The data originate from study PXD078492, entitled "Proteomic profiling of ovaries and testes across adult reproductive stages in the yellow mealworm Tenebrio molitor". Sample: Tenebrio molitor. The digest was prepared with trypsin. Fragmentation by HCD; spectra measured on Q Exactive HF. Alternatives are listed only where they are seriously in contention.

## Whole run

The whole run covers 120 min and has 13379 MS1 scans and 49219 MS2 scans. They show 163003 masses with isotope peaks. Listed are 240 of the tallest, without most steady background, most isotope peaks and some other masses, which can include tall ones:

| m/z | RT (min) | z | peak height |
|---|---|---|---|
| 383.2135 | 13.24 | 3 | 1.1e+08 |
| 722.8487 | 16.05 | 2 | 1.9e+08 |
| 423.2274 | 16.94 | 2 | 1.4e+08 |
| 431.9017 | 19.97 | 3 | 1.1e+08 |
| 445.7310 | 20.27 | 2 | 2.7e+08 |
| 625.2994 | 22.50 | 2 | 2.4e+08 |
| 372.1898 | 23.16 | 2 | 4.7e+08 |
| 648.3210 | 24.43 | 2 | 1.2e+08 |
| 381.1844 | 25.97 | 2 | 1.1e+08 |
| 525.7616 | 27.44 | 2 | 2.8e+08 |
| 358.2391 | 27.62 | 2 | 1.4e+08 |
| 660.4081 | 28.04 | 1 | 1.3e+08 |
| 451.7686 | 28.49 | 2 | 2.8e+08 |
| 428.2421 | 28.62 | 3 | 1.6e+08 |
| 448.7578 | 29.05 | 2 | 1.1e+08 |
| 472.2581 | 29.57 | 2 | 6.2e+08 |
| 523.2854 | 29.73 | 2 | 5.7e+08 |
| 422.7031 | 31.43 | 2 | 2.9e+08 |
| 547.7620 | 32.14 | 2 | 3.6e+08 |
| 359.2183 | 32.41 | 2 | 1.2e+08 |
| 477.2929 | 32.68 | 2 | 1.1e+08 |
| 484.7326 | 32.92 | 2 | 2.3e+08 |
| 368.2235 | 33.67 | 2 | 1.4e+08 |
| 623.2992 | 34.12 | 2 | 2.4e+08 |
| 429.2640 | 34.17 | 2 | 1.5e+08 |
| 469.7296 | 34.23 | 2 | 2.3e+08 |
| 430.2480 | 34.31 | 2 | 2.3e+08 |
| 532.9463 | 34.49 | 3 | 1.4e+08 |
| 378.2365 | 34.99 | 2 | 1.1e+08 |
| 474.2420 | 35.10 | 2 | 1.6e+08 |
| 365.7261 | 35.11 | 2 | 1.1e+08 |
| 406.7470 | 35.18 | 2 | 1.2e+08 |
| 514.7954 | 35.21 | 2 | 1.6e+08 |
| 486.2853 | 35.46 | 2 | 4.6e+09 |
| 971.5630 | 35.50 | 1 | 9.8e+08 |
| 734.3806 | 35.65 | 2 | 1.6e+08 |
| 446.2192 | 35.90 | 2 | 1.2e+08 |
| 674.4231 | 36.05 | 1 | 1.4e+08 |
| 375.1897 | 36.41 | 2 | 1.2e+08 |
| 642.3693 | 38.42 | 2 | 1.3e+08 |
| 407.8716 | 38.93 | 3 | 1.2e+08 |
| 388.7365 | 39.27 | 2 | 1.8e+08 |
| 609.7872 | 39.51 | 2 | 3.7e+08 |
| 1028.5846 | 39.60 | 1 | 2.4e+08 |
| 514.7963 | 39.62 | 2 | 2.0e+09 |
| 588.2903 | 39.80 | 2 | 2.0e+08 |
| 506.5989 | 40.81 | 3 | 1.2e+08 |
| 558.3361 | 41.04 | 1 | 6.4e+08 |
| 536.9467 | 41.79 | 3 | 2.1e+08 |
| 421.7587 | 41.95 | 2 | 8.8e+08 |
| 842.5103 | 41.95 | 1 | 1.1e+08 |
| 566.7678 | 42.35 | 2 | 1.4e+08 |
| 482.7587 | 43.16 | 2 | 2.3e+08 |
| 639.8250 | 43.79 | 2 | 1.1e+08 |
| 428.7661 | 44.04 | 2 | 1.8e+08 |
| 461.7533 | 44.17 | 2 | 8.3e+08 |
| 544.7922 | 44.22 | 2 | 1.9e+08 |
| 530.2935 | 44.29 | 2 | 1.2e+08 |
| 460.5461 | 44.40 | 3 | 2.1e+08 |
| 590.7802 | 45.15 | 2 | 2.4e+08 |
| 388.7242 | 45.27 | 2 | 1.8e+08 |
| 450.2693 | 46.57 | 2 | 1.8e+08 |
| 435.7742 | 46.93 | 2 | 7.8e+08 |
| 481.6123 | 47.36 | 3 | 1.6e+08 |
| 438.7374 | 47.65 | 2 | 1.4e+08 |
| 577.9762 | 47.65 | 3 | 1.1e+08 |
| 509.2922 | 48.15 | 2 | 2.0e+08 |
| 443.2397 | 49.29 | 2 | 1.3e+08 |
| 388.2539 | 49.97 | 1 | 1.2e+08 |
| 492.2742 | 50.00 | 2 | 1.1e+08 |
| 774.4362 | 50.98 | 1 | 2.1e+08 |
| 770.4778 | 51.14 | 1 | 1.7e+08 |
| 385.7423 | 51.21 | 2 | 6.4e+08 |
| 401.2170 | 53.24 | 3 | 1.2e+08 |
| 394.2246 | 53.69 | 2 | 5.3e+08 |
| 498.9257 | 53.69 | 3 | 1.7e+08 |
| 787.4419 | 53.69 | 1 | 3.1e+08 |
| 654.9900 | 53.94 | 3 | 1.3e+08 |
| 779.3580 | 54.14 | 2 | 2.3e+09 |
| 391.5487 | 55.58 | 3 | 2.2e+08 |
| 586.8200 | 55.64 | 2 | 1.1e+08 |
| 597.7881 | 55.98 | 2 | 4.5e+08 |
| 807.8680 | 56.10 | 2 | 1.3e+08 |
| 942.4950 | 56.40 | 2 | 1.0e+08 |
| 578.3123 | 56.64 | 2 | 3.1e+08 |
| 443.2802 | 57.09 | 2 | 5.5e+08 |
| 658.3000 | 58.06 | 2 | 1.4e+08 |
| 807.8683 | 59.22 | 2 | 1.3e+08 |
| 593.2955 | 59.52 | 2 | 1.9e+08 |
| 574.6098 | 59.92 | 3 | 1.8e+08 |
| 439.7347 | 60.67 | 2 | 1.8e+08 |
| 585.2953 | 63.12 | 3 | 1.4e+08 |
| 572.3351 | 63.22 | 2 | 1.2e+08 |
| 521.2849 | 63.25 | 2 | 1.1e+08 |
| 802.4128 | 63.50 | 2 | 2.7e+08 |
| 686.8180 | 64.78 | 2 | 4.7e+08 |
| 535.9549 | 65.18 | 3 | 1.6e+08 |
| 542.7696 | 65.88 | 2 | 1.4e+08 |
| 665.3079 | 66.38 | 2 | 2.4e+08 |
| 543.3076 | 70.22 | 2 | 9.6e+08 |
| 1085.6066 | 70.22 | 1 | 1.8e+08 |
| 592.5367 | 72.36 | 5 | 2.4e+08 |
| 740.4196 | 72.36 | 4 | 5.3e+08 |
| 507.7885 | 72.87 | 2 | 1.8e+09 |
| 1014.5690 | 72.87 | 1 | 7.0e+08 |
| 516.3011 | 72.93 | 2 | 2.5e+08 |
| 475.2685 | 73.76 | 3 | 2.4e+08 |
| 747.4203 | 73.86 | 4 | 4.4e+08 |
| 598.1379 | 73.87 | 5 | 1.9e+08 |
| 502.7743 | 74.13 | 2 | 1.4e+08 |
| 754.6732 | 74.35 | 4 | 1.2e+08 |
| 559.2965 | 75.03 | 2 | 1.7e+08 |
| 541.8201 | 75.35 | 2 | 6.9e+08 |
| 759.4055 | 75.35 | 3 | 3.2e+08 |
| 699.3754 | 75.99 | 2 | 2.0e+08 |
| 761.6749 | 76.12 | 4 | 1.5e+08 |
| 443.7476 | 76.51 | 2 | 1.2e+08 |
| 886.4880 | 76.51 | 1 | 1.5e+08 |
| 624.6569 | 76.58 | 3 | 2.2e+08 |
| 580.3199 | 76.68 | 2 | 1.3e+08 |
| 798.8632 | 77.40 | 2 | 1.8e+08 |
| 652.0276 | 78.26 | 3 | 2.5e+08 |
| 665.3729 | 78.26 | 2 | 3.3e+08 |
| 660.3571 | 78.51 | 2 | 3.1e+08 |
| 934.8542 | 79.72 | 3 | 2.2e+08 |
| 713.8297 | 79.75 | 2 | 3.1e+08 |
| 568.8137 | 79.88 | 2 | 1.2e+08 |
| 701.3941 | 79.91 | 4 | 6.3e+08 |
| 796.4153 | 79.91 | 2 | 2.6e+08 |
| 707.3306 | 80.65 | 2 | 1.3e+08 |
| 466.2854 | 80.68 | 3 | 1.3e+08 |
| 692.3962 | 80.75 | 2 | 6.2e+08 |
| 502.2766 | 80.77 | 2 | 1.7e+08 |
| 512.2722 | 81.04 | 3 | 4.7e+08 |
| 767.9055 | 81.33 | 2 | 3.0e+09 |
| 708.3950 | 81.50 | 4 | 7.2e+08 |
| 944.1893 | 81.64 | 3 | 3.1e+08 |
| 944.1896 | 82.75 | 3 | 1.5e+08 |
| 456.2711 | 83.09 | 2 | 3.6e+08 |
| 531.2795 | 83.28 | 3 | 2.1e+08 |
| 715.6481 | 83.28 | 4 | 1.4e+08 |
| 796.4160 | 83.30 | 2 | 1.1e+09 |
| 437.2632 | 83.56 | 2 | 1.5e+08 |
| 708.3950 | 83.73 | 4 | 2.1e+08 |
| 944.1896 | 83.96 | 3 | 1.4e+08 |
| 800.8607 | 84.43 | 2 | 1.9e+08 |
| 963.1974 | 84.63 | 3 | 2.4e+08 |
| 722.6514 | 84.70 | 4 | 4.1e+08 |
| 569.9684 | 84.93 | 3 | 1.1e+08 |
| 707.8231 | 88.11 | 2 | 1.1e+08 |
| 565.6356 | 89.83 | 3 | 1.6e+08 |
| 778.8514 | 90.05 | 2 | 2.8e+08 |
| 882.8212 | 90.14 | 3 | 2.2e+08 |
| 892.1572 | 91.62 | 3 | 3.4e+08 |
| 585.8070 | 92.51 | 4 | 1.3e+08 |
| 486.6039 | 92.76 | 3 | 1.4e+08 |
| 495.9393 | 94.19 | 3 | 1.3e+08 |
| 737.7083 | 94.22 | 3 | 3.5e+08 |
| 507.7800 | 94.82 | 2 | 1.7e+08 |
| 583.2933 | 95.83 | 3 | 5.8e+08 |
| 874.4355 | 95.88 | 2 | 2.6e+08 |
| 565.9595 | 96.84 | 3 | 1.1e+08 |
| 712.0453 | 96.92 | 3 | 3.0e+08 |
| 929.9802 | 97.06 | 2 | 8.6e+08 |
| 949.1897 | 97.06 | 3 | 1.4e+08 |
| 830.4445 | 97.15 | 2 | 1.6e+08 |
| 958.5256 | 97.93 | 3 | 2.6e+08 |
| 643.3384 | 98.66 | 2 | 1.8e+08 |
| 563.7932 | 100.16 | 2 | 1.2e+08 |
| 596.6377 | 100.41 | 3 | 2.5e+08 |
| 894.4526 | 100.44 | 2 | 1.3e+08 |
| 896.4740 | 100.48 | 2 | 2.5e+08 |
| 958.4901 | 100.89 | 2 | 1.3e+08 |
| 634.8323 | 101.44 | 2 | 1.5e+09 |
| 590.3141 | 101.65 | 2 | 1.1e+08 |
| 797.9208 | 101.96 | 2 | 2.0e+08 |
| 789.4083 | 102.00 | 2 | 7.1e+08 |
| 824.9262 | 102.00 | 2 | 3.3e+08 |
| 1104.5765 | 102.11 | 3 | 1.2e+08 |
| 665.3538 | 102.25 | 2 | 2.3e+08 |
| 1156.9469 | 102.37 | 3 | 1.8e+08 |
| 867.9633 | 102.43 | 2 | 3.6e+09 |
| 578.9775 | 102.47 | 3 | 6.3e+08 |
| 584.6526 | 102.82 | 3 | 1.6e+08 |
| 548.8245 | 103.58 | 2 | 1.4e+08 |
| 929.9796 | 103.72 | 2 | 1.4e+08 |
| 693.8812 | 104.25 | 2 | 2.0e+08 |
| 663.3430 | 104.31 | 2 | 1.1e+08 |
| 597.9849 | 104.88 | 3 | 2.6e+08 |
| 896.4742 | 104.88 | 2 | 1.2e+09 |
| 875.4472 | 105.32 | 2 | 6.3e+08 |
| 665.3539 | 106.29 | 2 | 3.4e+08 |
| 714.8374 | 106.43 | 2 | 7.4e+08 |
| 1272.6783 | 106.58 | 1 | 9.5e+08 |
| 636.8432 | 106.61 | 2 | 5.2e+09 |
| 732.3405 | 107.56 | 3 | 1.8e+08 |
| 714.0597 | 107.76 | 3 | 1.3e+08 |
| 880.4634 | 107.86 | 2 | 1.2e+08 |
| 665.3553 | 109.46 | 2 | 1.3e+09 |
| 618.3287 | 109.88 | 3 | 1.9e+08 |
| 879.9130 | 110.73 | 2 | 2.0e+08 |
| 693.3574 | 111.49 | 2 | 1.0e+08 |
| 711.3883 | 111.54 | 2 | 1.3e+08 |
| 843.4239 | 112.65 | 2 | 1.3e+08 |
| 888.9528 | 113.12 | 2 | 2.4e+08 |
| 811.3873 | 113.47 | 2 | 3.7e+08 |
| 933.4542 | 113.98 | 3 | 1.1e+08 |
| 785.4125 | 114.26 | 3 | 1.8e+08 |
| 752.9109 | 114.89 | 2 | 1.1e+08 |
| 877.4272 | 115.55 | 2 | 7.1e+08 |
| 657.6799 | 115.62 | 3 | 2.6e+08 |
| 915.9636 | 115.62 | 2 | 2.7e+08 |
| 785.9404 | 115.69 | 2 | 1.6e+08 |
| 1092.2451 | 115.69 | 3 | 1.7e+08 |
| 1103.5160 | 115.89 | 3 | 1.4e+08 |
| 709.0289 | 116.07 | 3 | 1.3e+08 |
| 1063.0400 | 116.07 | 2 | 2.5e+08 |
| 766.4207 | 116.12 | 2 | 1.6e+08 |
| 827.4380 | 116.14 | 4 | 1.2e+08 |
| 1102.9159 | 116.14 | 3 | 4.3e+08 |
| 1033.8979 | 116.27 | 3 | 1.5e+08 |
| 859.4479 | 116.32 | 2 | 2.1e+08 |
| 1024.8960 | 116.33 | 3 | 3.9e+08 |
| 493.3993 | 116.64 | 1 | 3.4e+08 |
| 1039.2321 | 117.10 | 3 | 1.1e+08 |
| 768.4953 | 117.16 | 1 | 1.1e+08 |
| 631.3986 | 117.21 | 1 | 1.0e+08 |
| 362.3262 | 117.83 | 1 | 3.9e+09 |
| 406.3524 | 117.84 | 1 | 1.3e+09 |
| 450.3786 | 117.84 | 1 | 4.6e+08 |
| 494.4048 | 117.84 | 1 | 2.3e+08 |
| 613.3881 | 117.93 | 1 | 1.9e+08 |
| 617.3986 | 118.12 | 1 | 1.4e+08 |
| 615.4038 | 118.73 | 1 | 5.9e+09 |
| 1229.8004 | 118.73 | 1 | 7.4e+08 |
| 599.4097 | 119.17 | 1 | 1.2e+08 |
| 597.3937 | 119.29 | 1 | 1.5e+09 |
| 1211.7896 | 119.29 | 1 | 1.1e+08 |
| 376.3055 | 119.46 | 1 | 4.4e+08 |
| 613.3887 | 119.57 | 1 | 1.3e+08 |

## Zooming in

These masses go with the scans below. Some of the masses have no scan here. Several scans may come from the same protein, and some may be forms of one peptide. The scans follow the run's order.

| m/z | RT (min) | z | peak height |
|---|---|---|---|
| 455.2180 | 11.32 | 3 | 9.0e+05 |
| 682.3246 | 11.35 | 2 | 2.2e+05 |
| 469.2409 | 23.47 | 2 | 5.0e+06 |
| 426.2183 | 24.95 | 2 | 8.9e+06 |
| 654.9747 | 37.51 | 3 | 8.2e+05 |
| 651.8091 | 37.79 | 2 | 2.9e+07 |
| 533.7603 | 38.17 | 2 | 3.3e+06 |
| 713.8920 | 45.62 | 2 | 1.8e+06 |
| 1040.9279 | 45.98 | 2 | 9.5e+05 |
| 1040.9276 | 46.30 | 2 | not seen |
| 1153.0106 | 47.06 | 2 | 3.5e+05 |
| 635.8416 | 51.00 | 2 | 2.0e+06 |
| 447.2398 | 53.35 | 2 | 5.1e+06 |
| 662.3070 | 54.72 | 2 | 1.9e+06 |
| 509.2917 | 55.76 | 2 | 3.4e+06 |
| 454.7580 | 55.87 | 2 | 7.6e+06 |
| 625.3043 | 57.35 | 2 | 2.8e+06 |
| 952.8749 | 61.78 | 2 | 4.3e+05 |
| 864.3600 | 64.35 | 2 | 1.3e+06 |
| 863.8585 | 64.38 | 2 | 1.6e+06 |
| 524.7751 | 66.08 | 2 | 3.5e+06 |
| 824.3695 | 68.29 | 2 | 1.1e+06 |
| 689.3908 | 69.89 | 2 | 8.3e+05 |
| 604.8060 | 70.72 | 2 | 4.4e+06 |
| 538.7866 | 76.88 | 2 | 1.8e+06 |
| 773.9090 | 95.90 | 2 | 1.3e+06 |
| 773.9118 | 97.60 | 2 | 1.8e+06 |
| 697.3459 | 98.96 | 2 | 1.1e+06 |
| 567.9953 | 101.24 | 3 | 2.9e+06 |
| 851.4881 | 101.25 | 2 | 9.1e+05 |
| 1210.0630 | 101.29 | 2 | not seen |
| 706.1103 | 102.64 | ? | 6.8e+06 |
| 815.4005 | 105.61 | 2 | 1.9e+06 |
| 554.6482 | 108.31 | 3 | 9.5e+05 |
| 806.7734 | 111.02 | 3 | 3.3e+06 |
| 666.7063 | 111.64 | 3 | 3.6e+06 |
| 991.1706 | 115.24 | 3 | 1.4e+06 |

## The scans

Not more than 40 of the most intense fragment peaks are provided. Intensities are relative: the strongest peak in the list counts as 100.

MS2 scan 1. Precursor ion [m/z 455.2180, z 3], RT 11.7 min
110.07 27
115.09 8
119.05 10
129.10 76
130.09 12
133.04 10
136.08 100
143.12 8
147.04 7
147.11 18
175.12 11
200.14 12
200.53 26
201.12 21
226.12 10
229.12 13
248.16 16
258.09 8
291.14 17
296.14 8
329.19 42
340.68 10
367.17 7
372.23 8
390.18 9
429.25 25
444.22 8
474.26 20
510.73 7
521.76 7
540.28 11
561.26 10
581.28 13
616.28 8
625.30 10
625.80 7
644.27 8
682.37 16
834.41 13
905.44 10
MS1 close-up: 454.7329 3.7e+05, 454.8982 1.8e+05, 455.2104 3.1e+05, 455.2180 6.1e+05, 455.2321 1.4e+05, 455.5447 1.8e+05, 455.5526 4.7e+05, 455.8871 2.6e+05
Possible sequences:
1. YGTHAGGYQGPQK 0.99
Source protein: Uncharacterized protein (GEV33_013271, A0A8J6H875)
Peak labels: y1 = 147.11, y3 = 372.23, y4 = 429.25, y8 = 834.41, y9 = 905.44, y10++ = 521.76, b7 = 644.27, y1-H2O = 129.10, y1-NH3 = 130.09, y5-NH3 = 540.28, internal-GTH = 296.14, internal-GTHA = 367.17, H immonium = 110.07, Y immonium = 136.08

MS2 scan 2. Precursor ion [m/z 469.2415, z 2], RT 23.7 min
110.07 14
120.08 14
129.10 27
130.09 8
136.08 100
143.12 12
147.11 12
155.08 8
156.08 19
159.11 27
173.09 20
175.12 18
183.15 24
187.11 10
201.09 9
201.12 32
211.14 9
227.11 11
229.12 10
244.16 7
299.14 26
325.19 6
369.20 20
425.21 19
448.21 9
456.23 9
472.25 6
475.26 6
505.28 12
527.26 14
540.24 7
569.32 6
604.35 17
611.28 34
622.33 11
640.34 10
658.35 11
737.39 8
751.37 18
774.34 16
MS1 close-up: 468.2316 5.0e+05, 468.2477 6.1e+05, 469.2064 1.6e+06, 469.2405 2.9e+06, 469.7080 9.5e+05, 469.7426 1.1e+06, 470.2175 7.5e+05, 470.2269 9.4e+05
Possible sequences:
1. SVEFATQR 0.99
Source protein: Very long-chain specific acyl-CoA dehydrogenase, mitochondrial (GEV33_002332, A0A8J6HVT5)
Peak labels: y1 = 175.12, y4 = 475.26, y5 = 622.33, y6 = 751.37, b2 = 187.11, a2 = 159.11, F immonium = 120.08

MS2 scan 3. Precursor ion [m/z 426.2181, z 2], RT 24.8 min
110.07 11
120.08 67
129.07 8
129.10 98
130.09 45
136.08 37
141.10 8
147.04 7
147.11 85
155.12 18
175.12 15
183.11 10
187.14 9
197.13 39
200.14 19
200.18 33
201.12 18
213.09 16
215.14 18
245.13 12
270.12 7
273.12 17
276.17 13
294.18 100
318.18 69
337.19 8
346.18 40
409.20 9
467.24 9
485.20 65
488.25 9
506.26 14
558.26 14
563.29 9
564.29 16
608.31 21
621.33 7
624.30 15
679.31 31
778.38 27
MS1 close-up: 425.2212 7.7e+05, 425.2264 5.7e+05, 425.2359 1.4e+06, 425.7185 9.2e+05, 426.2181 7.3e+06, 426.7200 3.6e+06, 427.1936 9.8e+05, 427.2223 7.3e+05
Possible sequences:
1. NLDNFTK 0.65
2. EIAQDFK with an M+1 precursor 0.10
3. other 0.25
Source protein: Very long-chain specific acyl-CoA dehydrogenase, mitochondrial (GEV33_002332, A0A8J6HVT5), if the peptide is right
Peak labels (first sequence): y1 = 147.11, y5 = 624.30, y1-H2O = 129.10, y1-NH3 = 130.09, a2 = 200.14, F immonium = 120.08

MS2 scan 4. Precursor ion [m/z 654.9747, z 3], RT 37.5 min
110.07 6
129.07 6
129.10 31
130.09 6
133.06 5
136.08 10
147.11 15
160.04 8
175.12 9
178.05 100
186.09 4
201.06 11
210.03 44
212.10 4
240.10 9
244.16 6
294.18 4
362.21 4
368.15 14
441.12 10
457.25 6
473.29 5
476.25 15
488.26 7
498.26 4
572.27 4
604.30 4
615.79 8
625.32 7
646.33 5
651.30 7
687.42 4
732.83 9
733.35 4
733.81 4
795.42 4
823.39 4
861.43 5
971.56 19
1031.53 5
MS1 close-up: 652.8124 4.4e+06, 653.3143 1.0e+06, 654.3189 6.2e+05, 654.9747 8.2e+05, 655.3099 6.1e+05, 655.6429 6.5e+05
Possible sequences:
1. EQQLYASSTC(cam)GLHGQQR 0.99
Source protein: Delta(24)-sterol reductase (GEV33_004047, A0A8J6HQ33)
Peak labels: y1 = 175.12, y4 = 488.26, y5 = 625.32, y7 = 795.42, y10++ = 572.27, y11++ = 615.79, y12++ = 651.30, y13++ = 732.83, b6 = 733.35, b2-H2O = 240.10, b3-H2O = 368.15, internal-QLYA = 476.25, H immonium = 110.07, Y immonium = 136.08

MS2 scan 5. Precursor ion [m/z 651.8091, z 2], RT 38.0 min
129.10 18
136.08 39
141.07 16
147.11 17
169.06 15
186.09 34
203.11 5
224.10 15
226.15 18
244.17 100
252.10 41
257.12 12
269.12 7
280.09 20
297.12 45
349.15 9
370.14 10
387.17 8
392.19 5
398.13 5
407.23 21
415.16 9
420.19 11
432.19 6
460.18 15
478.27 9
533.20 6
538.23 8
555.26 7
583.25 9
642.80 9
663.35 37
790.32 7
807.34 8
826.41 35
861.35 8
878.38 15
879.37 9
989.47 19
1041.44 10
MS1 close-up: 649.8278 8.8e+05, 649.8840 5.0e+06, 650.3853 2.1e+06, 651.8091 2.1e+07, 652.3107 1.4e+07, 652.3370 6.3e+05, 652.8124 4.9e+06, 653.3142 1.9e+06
Possible sequences: no peptide assigned

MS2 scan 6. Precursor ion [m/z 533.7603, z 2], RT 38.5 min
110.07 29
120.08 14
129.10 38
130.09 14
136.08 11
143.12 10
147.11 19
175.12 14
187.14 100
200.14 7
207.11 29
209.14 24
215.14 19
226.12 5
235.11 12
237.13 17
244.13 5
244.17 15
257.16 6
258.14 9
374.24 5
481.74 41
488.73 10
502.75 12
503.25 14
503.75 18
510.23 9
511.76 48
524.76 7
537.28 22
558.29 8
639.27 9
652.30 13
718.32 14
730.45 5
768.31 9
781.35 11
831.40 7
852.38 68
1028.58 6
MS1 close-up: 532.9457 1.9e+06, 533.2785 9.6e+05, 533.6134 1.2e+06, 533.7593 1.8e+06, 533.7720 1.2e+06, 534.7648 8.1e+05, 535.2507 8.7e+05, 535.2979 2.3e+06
Possible sequences:
1. TIAEDTFNR 0.99
Source protein: Delta(24)-sterol reductase (GEV33_004047, A0A8J6HQ33)
Peak labels: y1 = 175.12, y4 = 537.28, y5 = 652.30, y6 = 781.35, y7 = 852.38, b2 = 215.14, a2 = 187.14, F immonium = 120.08
Likely also present: HVASDEEVDKIVQK/3 at m/z 532.95, with y1 = 147.11, b2 = 237.13, y3 = 374.24, b5 = 510.23, b6 = 639.27, b7 = 768.31

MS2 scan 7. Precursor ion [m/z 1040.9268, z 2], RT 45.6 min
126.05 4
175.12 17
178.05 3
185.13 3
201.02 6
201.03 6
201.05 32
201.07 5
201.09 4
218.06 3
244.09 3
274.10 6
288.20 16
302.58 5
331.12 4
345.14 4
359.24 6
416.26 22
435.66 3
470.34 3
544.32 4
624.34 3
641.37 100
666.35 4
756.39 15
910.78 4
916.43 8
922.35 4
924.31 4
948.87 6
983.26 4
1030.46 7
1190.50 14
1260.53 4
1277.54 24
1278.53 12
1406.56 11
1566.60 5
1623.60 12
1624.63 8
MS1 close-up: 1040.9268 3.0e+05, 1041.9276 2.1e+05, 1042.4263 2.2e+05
Possible sequences:
1. IASGEGC(cam)ESC(cam)NC(cam)DPQGALR 0.99
Source protein: Delta(24)-sterol reductase (GEV33_004047, A0A8J6HQ33)
Peak labels: y1 = 175.12, y2 = 288.20, y3 = 359.24, y4 = 416.26, y5 = 544.32, y6 = 641.37, y7 = 756.39, y8 = 916.43, y9 = 1030.46, y10 = 1190.50, y11 = 1277.54, y12 = 1406.56, y13 = 1566.60, y17++ = 948.87, b2 = 185.13, y6-NH3 = 624.34, internal-GC(cam) = 218.06, internal-GEG = 244.09, internal-SGE = 274.10, internal-SGEG = 331.12, internal-ASGE = 345.14

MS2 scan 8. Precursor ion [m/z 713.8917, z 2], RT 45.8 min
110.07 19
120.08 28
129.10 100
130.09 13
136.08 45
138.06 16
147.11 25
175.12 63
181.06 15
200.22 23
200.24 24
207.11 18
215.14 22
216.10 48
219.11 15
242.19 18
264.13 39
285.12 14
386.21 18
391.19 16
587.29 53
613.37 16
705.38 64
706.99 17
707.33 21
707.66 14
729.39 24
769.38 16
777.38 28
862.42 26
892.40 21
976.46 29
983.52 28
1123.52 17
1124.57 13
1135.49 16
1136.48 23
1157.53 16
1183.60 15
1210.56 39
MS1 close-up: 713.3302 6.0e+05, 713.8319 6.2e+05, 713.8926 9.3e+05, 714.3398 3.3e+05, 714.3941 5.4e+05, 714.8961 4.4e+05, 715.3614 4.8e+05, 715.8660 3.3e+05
Possible sequences:
1. RLEEQLNQLQR 0.60
2. FYHRLLQFFR 0.05
3. other 0.35
Source protein: Delta(24)-sterol reductase (GEV33_004047, A0A8J6HQ33), if the peptide is right
Peak labels (first sequence): y1 = 175.12, p-NH3++ = 705.38
Likely also present: SQSFNFQGGSPNR/2 at m/z 713.33, with b2 = 216.10, y3 = 386.21, y6 = 587.29, y8 = 862.42, y9 = 976.46, y10 = 1123.52, y11 = 1210.56

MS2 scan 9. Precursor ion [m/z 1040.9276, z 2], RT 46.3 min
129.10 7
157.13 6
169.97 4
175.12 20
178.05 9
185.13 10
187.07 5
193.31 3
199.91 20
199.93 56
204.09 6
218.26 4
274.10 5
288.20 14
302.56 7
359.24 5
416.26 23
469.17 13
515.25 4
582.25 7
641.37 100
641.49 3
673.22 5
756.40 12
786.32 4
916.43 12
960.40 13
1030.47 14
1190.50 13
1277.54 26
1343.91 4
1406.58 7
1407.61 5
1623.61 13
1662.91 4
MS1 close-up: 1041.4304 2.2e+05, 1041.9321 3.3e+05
Same precursor as scan 7. Shared peaks include that scan's y4, y6, y7, y8, y9, y10, y11 and y12.
Possible sequences:
1. IASGEGC(cam)ESC(cam)NC(cam)DPQGALR 0.99
Source protein: Delta(24)-sterol reductase (GEV33_004047, A0A8J6HQ33)
Peak labels: y1 = 175.12, y2 = 288.20, y3 = 359.24, y4 = 416.26, y6 = 641.37, y7 = 756.40, y8 = 916.43, y9 = 1030.47, y10 = 1190.50, y11 = 1277.54, y12 = 1406.58, y14 = 1623.61, b2 = 185.13, b6 = 515.25, a2 = 157.13, internal-GE = 187.07, internal-SGE = 274.10

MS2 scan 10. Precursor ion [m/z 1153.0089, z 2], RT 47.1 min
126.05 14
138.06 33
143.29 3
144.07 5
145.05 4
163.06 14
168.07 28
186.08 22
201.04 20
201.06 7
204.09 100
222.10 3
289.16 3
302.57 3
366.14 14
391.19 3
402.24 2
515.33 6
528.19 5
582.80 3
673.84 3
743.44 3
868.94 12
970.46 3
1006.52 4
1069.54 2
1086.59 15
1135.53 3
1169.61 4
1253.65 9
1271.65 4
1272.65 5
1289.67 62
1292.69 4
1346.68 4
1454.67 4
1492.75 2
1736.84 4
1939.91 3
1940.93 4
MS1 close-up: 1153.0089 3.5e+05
Possible sequences:
1. N(HexNAc2Hex5)QTLDIINR with an M+2 precursor 0.90
Source protein: Delta(24)-sterol reductase (GEV33_004047, A0A8J6HQ33)
Peak labels: y2 = 289.16, y3 = 402.24, y4 = 515.33, y6 = 743.44, HexNAc fragment oxonium = 138.06, HexNAc fragment oxonium = 144.07, HexNAc-2H2O oxonium = 168.07, HexNAc-H2O oxonium = 186.08, HexNAc oxonium = 204.09, HexHexNAc oxonium = 366.14, Hex2HexNAc oxonium = 528.19, Y0 = 1086.59, Y1 = 1289.67, Y2 = 1492.75

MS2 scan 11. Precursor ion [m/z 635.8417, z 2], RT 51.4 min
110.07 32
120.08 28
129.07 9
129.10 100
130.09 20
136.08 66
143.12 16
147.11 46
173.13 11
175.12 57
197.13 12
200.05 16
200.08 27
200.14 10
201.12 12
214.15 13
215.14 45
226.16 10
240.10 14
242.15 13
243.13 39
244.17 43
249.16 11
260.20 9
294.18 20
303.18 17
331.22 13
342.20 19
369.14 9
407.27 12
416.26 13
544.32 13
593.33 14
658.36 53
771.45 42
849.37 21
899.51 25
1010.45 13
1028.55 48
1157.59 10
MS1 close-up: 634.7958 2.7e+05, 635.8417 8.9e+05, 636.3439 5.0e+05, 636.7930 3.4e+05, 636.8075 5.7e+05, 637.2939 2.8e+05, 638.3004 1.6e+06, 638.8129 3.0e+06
Possible sequences:
1. LEEQLNQLQR 0.99
Source protein: Delta(24)-sterol reductase (GEV33_004047, A0A8J6HQ33)
Peak labels: y1 = 175.12, y2 = 303.18, y3 = 416.26, y4 = 544.32, y5 = 658.36, y6 = 771.45, y7 = 899.51, y8 = 1028.55, y9 = 1157.59, b2 = 243.13, a2 = 215.14

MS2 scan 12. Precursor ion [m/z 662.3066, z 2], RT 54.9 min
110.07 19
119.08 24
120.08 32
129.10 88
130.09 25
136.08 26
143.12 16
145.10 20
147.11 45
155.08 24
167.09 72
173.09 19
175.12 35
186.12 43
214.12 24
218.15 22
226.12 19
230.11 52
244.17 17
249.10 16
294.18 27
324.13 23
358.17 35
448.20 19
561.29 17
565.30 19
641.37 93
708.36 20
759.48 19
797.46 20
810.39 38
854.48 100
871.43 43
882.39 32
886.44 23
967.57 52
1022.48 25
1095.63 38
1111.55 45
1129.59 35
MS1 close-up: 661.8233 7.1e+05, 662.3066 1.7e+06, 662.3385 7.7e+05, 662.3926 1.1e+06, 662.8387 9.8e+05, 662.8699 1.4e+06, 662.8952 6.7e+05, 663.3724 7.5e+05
Possible sequences:
1. ATEGEQFLDDAK 0.99
Source protein: Uncharacterized protein (GEV33_013271, A0A8J6H875)
Peak labels: y1 = 147.11, y2 = 218.15, y4 = 448.20, y5 = 561.29, y6 = 708.36, y9 = 1022.48, b2 = 173.09, y1-H2O = 129.10, y1-NH3 = 130.09, b2-H2O = 155.08, a2 = 145.10, F immonium = 120.08

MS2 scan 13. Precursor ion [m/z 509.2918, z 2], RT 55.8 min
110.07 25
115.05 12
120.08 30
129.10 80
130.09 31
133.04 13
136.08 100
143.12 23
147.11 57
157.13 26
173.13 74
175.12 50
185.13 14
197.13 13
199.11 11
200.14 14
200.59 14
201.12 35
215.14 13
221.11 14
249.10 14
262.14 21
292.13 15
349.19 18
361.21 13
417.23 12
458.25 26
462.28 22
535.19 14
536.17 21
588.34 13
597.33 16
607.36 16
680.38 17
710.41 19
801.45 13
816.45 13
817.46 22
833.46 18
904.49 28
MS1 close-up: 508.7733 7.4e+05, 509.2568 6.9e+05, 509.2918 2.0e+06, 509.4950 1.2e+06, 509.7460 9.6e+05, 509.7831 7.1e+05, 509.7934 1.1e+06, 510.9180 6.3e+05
Possible sequences:
1. LSNQILAMK 0.99
Source protein: Delta(24)-sterol reductase (GEV33_004047, A0A8J6HQ33)
Peak labels: y1 = 147.11, y3 = 349.19, y4 = 462.28, y7 = 817.46, y8 = 904.49, b2 = 201.12, y1-H2O = 129.10, y1-NH3 = 130.09, a2 = 173.13

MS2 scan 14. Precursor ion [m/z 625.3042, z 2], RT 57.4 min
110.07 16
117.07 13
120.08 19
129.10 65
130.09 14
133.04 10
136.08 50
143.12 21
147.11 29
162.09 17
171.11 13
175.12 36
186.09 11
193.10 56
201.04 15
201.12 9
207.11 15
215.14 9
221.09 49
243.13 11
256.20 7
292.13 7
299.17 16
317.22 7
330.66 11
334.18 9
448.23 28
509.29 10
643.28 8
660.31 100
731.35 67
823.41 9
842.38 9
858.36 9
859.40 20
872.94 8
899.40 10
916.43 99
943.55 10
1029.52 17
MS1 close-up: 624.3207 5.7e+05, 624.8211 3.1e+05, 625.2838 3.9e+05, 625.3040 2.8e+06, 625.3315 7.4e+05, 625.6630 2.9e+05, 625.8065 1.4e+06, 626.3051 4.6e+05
Possible sequences:
1. GYLGQAPDC(cam)IR 0.99
Source protein: Delta(24)-sterol reductase (GEV33_004047, A0A8J6HQ33)
Peak labels: y1 = 175.12, y3 = 448.23, y5 = 660.31, y5++ = 330.66, y6 = 731.35, y7 = 859.40, y8 = 916.43, y9 = 1029.52, b2 = 221.09, b3 = 334.18, y7-NH3 = 842.38, y8-NH3 = 899.40, a2 = 193.10, internal-LG-CO = 143.12, internal-LG = 171.11, internal-GQ = 186.09, internal-LGQ = 299.17, C(cam) immonium = 133.04, Y immonium = 136.08

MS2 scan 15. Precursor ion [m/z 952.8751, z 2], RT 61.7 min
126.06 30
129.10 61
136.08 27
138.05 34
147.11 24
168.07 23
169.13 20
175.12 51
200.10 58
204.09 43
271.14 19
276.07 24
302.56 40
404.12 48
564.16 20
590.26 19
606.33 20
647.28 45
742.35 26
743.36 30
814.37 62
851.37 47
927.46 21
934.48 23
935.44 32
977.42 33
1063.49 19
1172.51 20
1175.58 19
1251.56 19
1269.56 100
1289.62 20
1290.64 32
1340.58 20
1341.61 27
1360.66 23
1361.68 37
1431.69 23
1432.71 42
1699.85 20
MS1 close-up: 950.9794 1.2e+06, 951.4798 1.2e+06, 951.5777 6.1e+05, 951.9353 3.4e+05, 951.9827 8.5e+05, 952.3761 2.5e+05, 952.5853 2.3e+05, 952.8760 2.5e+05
Possible sequences:
1. C(cam)DQC(cam)APGTYGFGPEGC(cam)K with an M+1 precursor 0.99
Source protein: Delta(24)-sterol reductase (GEV33_004047, A0A8J6HQ33)
Peak labels: y1 = 147.11, y5 = 590.26, y6 = 647.28, y8 = 851.37, y11 = 1172.51, y12 = 1269.56, y13 = 1340.58, b2 = 276.07, b3 = 404.12, b4 = 564.16, y1-H2O = 129.10, y12-H2O = 1251.56, Y immonium = 136.08

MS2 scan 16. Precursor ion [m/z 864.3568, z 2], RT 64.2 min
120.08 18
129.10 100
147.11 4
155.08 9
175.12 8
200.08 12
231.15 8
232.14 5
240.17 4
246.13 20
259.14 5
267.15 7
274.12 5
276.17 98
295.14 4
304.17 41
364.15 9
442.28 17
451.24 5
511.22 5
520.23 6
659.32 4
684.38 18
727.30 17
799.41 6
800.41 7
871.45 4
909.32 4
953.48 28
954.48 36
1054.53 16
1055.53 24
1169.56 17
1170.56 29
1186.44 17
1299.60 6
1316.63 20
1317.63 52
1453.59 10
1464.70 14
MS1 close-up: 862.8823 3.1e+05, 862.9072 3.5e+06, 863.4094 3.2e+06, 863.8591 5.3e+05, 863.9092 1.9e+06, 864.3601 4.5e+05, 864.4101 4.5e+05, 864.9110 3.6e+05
Possible sequences:
1. C(cam)LPGIGGYNC(cam)DNC(cam)AR with an M+1 precursor 0.75
2. other 0.25
Source protein: Delta(24)-sterol reductase (GEV33_004047, A0A8J6HQ33), if the peptide is right
Peak labels: y1 = 175.12, y4 = 520.23, y7 = 909.32, y10 = 1186.44, y13 = 1453.59, y13++ = 727.30, b2 = 274.12, a2 = 246.13

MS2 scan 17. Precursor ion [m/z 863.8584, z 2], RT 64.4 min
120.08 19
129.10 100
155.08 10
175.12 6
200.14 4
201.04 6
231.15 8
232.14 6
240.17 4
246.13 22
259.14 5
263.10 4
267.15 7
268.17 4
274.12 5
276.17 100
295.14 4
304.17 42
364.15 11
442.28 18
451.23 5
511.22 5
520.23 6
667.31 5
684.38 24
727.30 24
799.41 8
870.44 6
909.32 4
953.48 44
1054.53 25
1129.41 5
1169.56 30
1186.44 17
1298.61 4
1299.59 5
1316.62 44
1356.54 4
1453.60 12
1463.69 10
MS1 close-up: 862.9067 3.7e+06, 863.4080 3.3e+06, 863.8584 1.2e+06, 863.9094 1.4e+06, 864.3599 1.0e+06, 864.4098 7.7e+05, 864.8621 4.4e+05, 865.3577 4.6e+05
Possible sequences:
1. C(cam)LPGIGGYNC(cam)DNC(cam)AR 0.99
Source protein: Delta(24)-sterol reductase (GEV33_004047, A0A8J6HQ33)
Peak labels: y1 = 175.12, y4 = 520.23, y7 = 909.32, y9 = 1129.41, y10 = 1186.44, y12 = 1356.54, y13 = 1453.60, y13++ = 727.30, b2 = 274.12, a2 = 246.13

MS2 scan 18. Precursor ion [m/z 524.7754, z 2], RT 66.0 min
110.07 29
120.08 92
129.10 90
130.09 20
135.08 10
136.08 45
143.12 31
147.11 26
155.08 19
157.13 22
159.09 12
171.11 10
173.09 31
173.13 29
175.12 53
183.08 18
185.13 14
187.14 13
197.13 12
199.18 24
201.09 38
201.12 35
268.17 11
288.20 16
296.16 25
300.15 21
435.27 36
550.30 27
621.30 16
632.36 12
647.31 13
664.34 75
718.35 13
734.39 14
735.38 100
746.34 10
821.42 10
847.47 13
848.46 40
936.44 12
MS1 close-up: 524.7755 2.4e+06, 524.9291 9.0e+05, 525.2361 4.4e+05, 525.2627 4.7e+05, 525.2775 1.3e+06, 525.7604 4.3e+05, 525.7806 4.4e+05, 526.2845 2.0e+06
Possible sequences:
1. EALANDFIR 0.99
Source protein: Delta(24)-sterol reductase (GEV33_004047, A0A8J6HQ33)
Peak labels: y1 = 175.12, y2 = 288.20, y3 = 435.27, y4 = 550.30, y5 = 664.34, y6 = 735.38, y7 = 848.46, b2 = 201.09, y5-NH3 = 647.31, y6-NH3 = 718.35, b2-H2O = 183.08, b3-H2O = 296.16, a2 = 173.09, internal-AL-CO = 157.13, internal-AL = 185.13, F immonium = 120.08

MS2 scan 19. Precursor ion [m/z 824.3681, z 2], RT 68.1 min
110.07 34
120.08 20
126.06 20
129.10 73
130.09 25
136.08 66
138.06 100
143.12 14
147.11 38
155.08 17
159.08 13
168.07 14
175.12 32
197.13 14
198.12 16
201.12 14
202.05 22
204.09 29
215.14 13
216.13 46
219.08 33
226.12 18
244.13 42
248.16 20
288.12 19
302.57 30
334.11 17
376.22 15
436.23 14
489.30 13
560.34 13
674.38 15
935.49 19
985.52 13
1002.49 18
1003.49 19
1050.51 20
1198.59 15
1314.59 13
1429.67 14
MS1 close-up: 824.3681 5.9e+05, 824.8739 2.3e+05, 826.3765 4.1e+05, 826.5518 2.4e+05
Possible sequences:
1. AM(ox)DTYDNFNALQTK 0.99
Source protein: Delta(24)-sterol reductase (GEV33_004047, A0A8J6HQ33)
Peak labels: y1 = 147.11, y2 = 248.16, y3 = 376.22, y4 = 489.30, y5 = 560.34, y6 = 674.38, y12 = 1429.67, b2 = 219.08, b3 = 334.11, y1-H2O = 129.10, y1-NH3 = 130.09, b2-CH4SO = 155.08, F immonium = 120.08, Y immonium = 136.08

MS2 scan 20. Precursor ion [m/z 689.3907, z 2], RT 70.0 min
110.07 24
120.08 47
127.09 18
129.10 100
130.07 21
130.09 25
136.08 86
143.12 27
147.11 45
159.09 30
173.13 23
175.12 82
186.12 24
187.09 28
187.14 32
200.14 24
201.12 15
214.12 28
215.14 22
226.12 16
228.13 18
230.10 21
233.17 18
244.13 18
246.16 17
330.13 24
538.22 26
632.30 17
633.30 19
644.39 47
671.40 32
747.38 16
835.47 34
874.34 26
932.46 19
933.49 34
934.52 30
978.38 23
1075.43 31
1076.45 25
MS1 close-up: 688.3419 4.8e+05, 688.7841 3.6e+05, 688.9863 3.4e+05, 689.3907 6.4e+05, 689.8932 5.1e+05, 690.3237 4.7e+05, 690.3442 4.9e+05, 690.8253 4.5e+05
Possible sequences:
1. TVDKVTAFIVER 0.90
Source protein: Very long-chain specific acyl-CoA dehydrogenase, mitochondrial (GEV33_002332, A0A8J6HVT5)
Peak labels: y1 = 175.12, y7 = 835.47, y8 = 934.52, b2 = 201.12, a2 = 173.13, F immonium = 120.08

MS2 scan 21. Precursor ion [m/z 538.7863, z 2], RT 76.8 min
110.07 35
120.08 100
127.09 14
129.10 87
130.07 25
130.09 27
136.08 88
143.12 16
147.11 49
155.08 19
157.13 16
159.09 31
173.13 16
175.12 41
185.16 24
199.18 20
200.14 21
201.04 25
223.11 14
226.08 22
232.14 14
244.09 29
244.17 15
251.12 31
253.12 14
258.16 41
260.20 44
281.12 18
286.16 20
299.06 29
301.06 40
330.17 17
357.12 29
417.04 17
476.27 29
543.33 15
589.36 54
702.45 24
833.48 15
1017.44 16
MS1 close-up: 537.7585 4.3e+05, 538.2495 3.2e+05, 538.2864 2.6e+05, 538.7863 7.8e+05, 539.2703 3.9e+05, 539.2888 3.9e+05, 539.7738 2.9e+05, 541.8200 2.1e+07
Possible sequences:
1. ENMLLTDLK 0.99
Source protein: Delta(24)-sterol reductase (GEV33_004047, A0A8J6HQ33)
Peak labels: y1 = 147.11, y2 = 260.20, y4 = 476.27, y5 = 589.36, y7 = 833.48, b2 = 244.09, y1-H2O = 129.10, y1-NH3 = 130.09, b2-H2O = 226.08, b3-H2O = 357.12, internal-LTD = 330.17

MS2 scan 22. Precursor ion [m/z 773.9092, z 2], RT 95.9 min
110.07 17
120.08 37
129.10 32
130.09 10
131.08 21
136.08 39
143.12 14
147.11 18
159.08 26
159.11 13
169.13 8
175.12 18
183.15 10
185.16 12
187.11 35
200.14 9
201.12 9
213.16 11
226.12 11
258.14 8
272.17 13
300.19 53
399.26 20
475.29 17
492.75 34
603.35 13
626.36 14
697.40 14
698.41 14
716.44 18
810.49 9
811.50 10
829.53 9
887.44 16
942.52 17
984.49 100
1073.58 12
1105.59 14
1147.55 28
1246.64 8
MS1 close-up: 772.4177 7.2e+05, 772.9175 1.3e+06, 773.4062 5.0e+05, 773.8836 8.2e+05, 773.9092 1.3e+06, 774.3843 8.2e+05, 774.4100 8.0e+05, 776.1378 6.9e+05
Possible sequences:
1. SVLVYPPVC(cam)LEGGR with an M+1 precursor 0.90
Source protein: Delta(24)-sterol reductase (GEV33_004047, A0A8J6HQ33)
Peak labels: y1 = 175.12, y8 = 887.44, y9 = 984.49, y9++ = 492.75, y10 = 1147.55, b2 = 187.11, b3 = 300.19, b4 = 399.26, a2 = 159.11, internal-VL-CO = 185.16, internal-VL = 213.16, internal-VLVY = 475.29, Y immonium = 136.08

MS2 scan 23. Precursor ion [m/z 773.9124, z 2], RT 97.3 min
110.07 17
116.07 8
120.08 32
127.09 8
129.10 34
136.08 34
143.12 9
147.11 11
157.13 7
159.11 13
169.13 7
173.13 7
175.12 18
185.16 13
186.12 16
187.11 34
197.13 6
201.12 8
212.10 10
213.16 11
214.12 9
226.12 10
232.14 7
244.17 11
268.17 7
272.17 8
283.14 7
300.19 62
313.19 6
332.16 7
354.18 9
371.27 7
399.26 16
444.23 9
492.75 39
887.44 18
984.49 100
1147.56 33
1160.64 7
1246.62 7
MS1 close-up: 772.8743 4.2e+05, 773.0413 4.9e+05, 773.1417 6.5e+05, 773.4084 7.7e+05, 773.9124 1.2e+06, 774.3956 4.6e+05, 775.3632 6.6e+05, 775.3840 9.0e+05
Possible sequences:
1. SVLVYPPVC(cam)LEGGR with an M+1 precursor 0.99
Source protein: Delta(24)-sterol reductase (GEV33_004047, A0A8J6HQ33)
Peak labels: y1 = 175.12, y2 = 232.14, y8 = 887.44, y8++ = 444.23, y9 = 984.49, y9++ = 492.75, y10 = 1147.56, y11 = 1246.62, b2 = 187.11, b3 = 300.19, b4 = 399.26, a2 = 159.11, a4 = 371.27, internal-PV-CO = 169.13, internal-VL-CO = 185.16, internal-PV = 197.13, internal-VL = 213.16, Y immonium = 136.08

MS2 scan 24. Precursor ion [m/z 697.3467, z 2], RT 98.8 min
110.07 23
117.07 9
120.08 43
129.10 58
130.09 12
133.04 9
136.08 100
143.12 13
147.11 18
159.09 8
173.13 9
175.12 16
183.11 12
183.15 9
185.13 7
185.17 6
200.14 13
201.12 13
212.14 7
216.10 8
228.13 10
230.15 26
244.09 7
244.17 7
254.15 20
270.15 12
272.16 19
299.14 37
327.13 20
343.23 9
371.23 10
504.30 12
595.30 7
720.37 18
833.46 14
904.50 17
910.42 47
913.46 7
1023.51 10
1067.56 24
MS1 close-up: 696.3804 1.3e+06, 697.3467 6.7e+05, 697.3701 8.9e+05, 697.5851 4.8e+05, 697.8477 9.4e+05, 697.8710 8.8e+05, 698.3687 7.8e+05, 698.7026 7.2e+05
Possible sequences:
1. YYYAITDMVVR 0.99
Source protein: Delta(24)-sterol reductase (GEV33_004047, A0A8J6HQ33)
Peak labels: y1 = 175.12, y4 = 504.30, y6 = 720.37, y7 = 833.46, y8 = 904.50, y9 = 1067.56, b2 = 327.13, a2 = 299.14, Y immonium = 136.08
Likely also present: VTAVIPC(cam)FPYAR/2 at m/z 697.37, with b2 = 201.12, b3 = 272.16, b4 = 371.23, y7 = 910.42, y8 = 1023.51

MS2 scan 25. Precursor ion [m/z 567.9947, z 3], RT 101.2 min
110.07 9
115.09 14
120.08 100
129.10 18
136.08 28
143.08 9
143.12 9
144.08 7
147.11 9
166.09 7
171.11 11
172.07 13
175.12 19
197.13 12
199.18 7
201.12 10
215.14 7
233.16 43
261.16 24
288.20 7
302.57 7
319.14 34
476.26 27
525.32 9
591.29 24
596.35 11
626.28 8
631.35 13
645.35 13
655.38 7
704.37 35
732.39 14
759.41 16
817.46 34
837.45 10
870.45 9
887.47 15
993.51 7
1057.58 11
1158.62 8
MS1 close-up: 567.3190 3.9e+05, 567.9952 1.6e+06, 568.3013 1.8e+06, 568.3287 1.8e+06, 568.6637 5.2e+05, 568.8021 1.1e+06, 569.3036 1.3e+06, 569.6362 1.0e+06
Possible sequences:
1. LFVALTGIQYAGAHLK 0.99
Source protein: Very long-chain specific acyl-CoA dehydrogenase, mitochondrial (GEV33_002332, A0A8J6HVT5)
Peak labels: y1 = 147.11, y5 = 525.32, y6 = 596.35, y7 = 759.41, y8 = 887.47, y10 = 1057.58, y11 = 1158.62, b2 = 261.16, y1-H2O = 129.10, y8-NH3 = 870.45, a2 = 233.16, internal-VA-CO = 143.12, internal-VA = 171.11, internal-LT-H2O = 197.13, internal-LT = 215.14, H immonium = 110.07, F immonium = 120.08, Y immonium = 136.08

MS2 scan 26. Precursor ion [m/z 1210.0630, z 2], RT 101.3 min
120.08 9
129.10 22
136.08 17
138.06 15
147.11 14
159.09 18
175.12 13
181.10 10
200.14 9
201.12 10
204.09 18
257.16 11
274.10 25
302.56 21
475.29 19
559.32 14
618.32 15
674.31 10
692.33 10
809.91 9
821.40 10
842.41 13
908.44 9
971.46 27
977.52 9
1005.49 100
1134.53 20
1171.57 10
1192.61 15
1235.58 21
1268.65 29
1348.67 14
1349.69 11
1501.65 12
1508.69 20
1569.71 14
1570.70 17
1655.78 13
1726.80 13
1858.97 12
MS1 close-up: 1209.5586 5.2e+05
Possible sequences:
1. VTSGEFAAFC(cam)LTEPSSGSDAGSIK with an M+1 precursor 0.99
Source protein: Very long-chain specific acyl-CoA dehydrogenase, mitochondrial (GEV33_002332, A0A8J6HVT5)
Peak labels: y1 = 147.11, y5 = 475.29, y9 = 821.40, y10 = 908.44, y11 = 1005.49, y12 = 1134.53, y13 = 1235.58, y14 = 1348.67, y15 = 1508.69, y17 = 1726.80, b2 = 201.12, b7 = 692.33, y1-H2O = 129.10, b7-H2O = 674.31, internal-SGE = 274.10, F immonium = 120.08

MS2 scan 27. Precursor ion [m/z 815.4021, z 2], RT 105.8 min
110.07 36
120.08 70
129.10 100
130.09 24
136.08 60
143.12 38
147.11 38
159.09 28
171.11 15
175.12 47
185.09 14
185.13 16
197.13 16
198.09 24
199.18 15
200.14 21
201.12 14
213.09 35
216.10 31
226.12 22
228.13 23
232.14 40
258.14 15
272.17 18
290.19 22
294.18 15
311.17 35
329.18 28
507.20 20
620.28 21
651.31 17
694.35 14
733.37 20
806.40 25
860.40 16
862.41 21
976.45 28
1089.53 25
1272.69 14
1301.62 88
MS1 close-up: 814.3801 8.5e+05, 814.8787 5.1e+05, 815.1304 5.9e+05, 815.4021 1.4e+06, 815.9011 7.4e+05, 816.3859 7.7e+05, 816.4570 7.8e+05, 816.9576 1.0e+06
Possible sequences:
1. QSLPDLNELIC(cam)DGR 0.99
Source protein: Delta(24)-sterol reductase (GEV33_004047, A0A8J6HQ33)
Peak labels: y1 = 175.12, y2 = 232.14, y4 = 507.20, y5 = 620.28, y6 = 733.37, y7 = 862.41, y8 = 976.45, y9 = 1089.53, y11 = 1301.62, y11++ = 651.31, b2 = 216.10, b3 = 329.18, b2-H2O = 198.09, b3-H2O = 311.17, p-H2O++ = 806.40, internal-PD-CO = 185.09, internal-LN-CO = 200.14, internal-SL = 201.12, internal-PD = 213.09, internal-LN = 228.13

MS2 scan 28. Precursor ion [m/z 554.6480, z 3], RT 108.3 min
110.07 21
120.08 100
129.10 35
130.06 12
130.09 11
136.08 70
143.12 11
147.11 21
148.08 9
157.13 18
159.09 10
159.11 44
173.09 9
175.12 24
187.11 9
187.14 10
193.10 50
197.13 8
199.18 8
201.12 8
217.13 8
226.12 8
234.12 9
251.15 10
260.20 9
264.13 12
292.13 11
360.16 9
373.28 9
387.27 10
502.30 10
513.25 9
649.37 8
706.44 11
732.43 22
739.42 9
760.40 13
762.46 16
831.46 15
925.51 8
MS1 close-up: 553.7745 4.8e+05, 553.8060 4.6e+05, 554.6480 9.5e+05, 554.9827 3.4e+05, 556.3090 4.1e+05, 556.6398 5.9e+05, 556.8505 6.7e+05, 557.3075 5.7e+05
Possible sequences:
1. KIDAFGQAVEMVLIK 0.90
Source protein: Very long-chain specific acyl-CoA dehydrogenase, mitochondrial (GEV33_002332, A0A8J6HVT5)
Peak labels: y1 = 147.11, y2 = 260.20, y3 = 373.28, y3++ = 187.14, y6 = 732.43, b7 = 760.40, y1-H2O = 129.10, y1-NH3 = 130.09, internal-VEM = 360.16, F immonium = 120.08

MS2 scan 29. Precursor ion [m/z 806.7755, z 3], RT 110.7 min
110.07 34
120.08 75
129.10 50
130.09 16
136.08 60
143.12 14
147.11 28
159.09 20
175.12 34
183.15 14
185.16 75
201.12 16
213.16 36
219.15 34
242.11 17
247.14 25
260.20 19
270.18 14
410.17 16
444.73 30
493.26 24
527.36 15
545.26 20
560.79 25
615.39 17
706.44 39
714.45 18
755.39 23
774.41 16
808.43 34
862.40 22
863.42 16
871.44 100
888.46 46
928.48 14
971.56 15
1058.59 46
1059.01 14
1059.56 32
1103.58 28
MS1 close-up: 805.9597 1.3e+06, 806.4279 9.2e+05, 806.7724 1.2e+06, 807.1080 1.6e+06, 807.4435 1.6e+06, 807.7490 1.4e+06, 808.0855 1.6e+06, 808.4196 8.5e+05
Possible sequences:
1. VLPPTLHIDNPYSEQVQNLLK 0.90
Source protein: Delta(24)-sterol reductase (GEV33_004047, A0A8J6HQ33)
Peak labels: y1 = 147.11, y2 = 260.20, y5 = 615.39, y6 = 714.45, y8 = 971.56, y9 = 1058.59, y19++ = 1103.58, b2 = 213.16, y1-H2O = 129.10, y1-NH3 = 130.09, a2 = 185.16, H immonium = 110.07, Y immonium = 136.08

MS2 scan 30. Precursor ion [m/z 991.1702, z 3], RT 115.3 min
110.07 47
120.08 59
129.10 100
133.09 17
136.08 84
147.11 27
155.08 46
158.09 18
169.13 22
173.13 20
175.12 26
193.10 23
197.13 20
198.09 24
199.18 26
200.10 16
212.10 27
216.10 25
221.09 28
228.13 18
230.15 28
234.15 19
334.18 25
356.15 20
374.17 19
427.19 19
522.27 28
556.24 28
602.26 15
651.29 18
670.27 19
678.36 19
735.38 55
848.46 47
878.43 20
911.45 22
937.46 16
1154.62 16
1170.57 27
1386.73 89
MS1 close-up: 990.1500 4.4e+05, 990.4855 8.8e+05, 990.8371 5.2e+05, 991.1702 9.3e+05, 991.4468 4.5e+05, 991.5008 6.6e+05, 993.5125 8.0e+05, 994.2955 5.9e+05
Possible sequences:
1. ASNTAEVYYEDVKIPVENVLGGVGNGFK with an M+2 precursor 0.90
Source protein: Very long-chain specific acyl-CoA dehydrogenase, mitochondrial (GEV33_002332, A0A8J6HVT5)
Peak labels: y1 = 147.11, y5 = 522.27, y7 = 678.36, y8 = 735.38, y9 = 848.46, y14 = 1386.73, b4 = 374.17, y1-H2O = 129.10, y3-NH3 = 334.18, b4-H2O = 356.15, b5-H2O = 427.19, internal-PV-CO = 169.13, internal-PV = 197.13, internal-NT-H2O = 198.09, internal-NT = 216.10, internal-LGG = 228.13, F immonium = 120.08, Y immonium = 136.08

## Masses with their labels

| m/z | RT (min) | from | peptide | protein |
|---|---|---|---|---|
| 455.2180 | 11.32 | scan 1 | YGTHAGGYQGPQK | Uncharacterized protein (A0A8J6H875) |
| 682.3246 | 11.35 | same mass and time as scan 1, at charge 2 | YGTHAGGYQGPQK | Uncharacterized protein (A0A8J6H875) |
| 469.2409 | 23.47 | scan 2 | SVEFATQR | Very long-chain specific acyl-CoA dehydrogenase, mitochondrial (A0A8J6HVT5) |
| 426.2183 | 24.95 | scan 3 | NLDNFTK (uncertain) | Very long-chain specific acyl-CoA dehydrogenase, mitochondrial (A0A8J6HVT5), if the peptide is right |
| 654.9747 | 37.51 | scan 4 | EQQLYASSTC(cam)GLHGQQR | Delta(24)-sterol reductase (A0A8J6HQ33) |
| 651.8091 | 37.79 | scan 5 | unlabelled | - |
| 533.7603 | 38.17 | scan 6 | TIAEDTFNR | Delta(24)-sterol reductase (A0A8J6HQ33) |
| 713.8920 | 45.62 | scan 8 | RLEEQLNQLQR (uncertain) | Delta(24)-sterol reductase (A0A8J6HQ33), if the peptide is right |
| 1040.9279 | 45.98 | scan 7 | IASGEGC(cam)ESC(cam)NC(cam)DPQGALR | Delta(24)-sterol reductase (A0A8J6HQ33) |
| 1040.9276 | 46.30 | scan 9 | IASGEGC(cam)ESC(cam)NC(cam)DPQGALR | Delta(24)-sterol reductase (A0A8J6HQ33) |
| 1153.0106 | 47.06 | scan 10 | N(HexNAc2Hex5)QTLDIINR with an M+2 precursor | Delta(24)-sterol reductase (A0A8J6HQ33) |
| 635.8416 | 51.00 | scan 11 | LEEQLNQLQR | Delta(24)-sterol reductase (A0A8J6HQ33) |
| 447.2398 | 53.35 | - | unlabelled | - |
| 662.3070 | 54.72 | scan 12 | ATEGEQFLDDAK | Uncharacterized protein (A0A8J6H875) |
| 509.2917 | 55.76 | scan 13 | LSNQILAMK | Delta(24)-sterol reductase (A0A8J6HQ33) |
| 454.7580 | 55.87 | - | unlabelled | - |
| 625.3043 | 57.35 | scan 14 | GYLGQAPDC(cam)IR | Delta(24)-sterol reductase (A0A8J6HQ33) |
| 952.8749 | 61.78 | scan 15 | C(cam)DQC(cam)APGTYGFGPEGC(cam)K with an M+1 precursor | Delta(24)-sterol reductase (A0A8J6HQ33) |
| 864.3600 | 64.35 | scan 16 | C(cam)LPGIGGYNC(cam)DNC(cam)AR with an M+1 precursor (uncertain) | Delta(24)-sterol reductase (A0A8J6HQ33), if the peptide is right |
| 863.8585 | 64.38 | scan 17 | C(cam)LPGIGGYNC(cam)DNC(cam)AR | Delta(24)-sterol reductase (A0A8J6HQ33) |
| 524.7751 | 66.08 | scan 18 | EALANDFIR | Delta(24)-sterol reductase (A0A8J6HQ33) |
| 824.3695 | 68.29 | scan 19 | AM(ox)DTYDNFNALQTK | Delta(24)-sterol reductase (A0A8J6HQ33) |
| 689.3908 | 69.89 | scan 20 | TVDKVTAFIVER | Very long-chain specific acyl-CoA dehydrogenase, mitochondrial (A0A8J6HVT5) |
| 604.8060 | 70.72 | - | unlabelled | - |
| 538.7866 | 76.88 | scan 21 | ENMLLTDLK | Delta(24)-sterol reductase (A0A8J6HQ33) |
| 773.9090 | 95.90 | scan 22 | SVLVYPPVC(cam)LEGGR with an M+1 precursor | Delta(24)-sterol reductase (A0A8J6HQ33) |
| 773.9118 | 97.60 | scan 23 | SVLVYPPVC(cam)LEGGR with an M+1 precursor | Delta(24)-sterol reductase (A0A8J6HQ33) |
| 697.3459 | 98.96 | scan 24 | YYYAITDMVVR | Delta(24)-sterol reductase (A0A8J6HQ33) |
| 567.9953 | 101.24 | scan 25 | LFVALTGIQYAGAHLK | Very long-chain specific acyl-CoA dehydrogenase, mitochondrial (A0A8J6HVT5) |
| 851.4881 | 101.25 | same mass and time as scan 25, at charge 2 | LFVALTGIQYAGAHLK | Very long-chain specific acyl-CoA dehydrogenase, mitochondrial (A0A8J6HVT5) |
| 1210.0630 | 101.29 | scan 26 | VTSGEFAAFC(cam)LTEPSSGSDAGSIK with an M+1 precursor | Very long-chain specific acyl-CoA dehydrogenase, mitochondrial (A0A8J6HVT5) |
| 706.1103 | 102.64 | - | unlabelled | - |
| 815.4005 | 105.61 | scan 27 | QSLPDLNELIC(cam)DGR | Delta(24)-sterol reductase (A0A8J6HQ33) |
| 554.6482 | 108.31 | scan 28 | KIDAFGQAVEMVLIK | Very long-chain specific acyl-CoA dehydrogenase, mitochondrial (A0A8J6HVT5) |
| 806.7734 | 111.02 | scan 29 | VLPPTLHIDNPYSEQVQNLLK | Delta(24)-sterol reductase (A0A8J6HQ33) |
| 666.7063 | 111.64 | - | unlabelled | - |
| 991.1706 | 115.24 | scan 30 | ASNTAEVYYEDVKIPVENVLGGVGNGFK with an M+2 precursor | Very long-chain specific acyl-CoA dehydrogenase, mitochondrial (A0A8J6HVT5) |

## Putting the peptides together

- Scans 1 and 12: 2 peptides of Uncharacterized protein (GEV33_013271, A0A8J6H875). These scans cover residues 410-422 and 685-696 of its 1650 residues.
- Scans 2, 20, 25, 26, 28 and 30: 6 peptides of Very long-chain specific acyl-CoA dehydrogenase, mitochondrial (GEV33_002332, A0A8J6HVT5). These scans cover residues 182-205, 251-262, 280-307, 335-342, 446-461 and 515-529 of its 630 residues. Scan 3 may belong here too.
- Scans 4, 6, 7, 9, 10, 11, 13, 14, 15, 17, 18, 19, 21, 22, 23, 24, 27 and 29: 16 peptides of Delta(24)-sterol reductase (GEV33_004047, A0A8J6HQ33). These scans cover residues 1128-1144, 1290-1310, 1339-1349, 1741-1754, 1876-1892, 2143-2161, 2221-2246, 2263-2271, 2344-2352, 2454-2467, 2515-2523, 2535-2543, 2582-2590, 2709-2718 and 2741-2754 of its 2841 residues. Scans 8 and 16 may belong here too.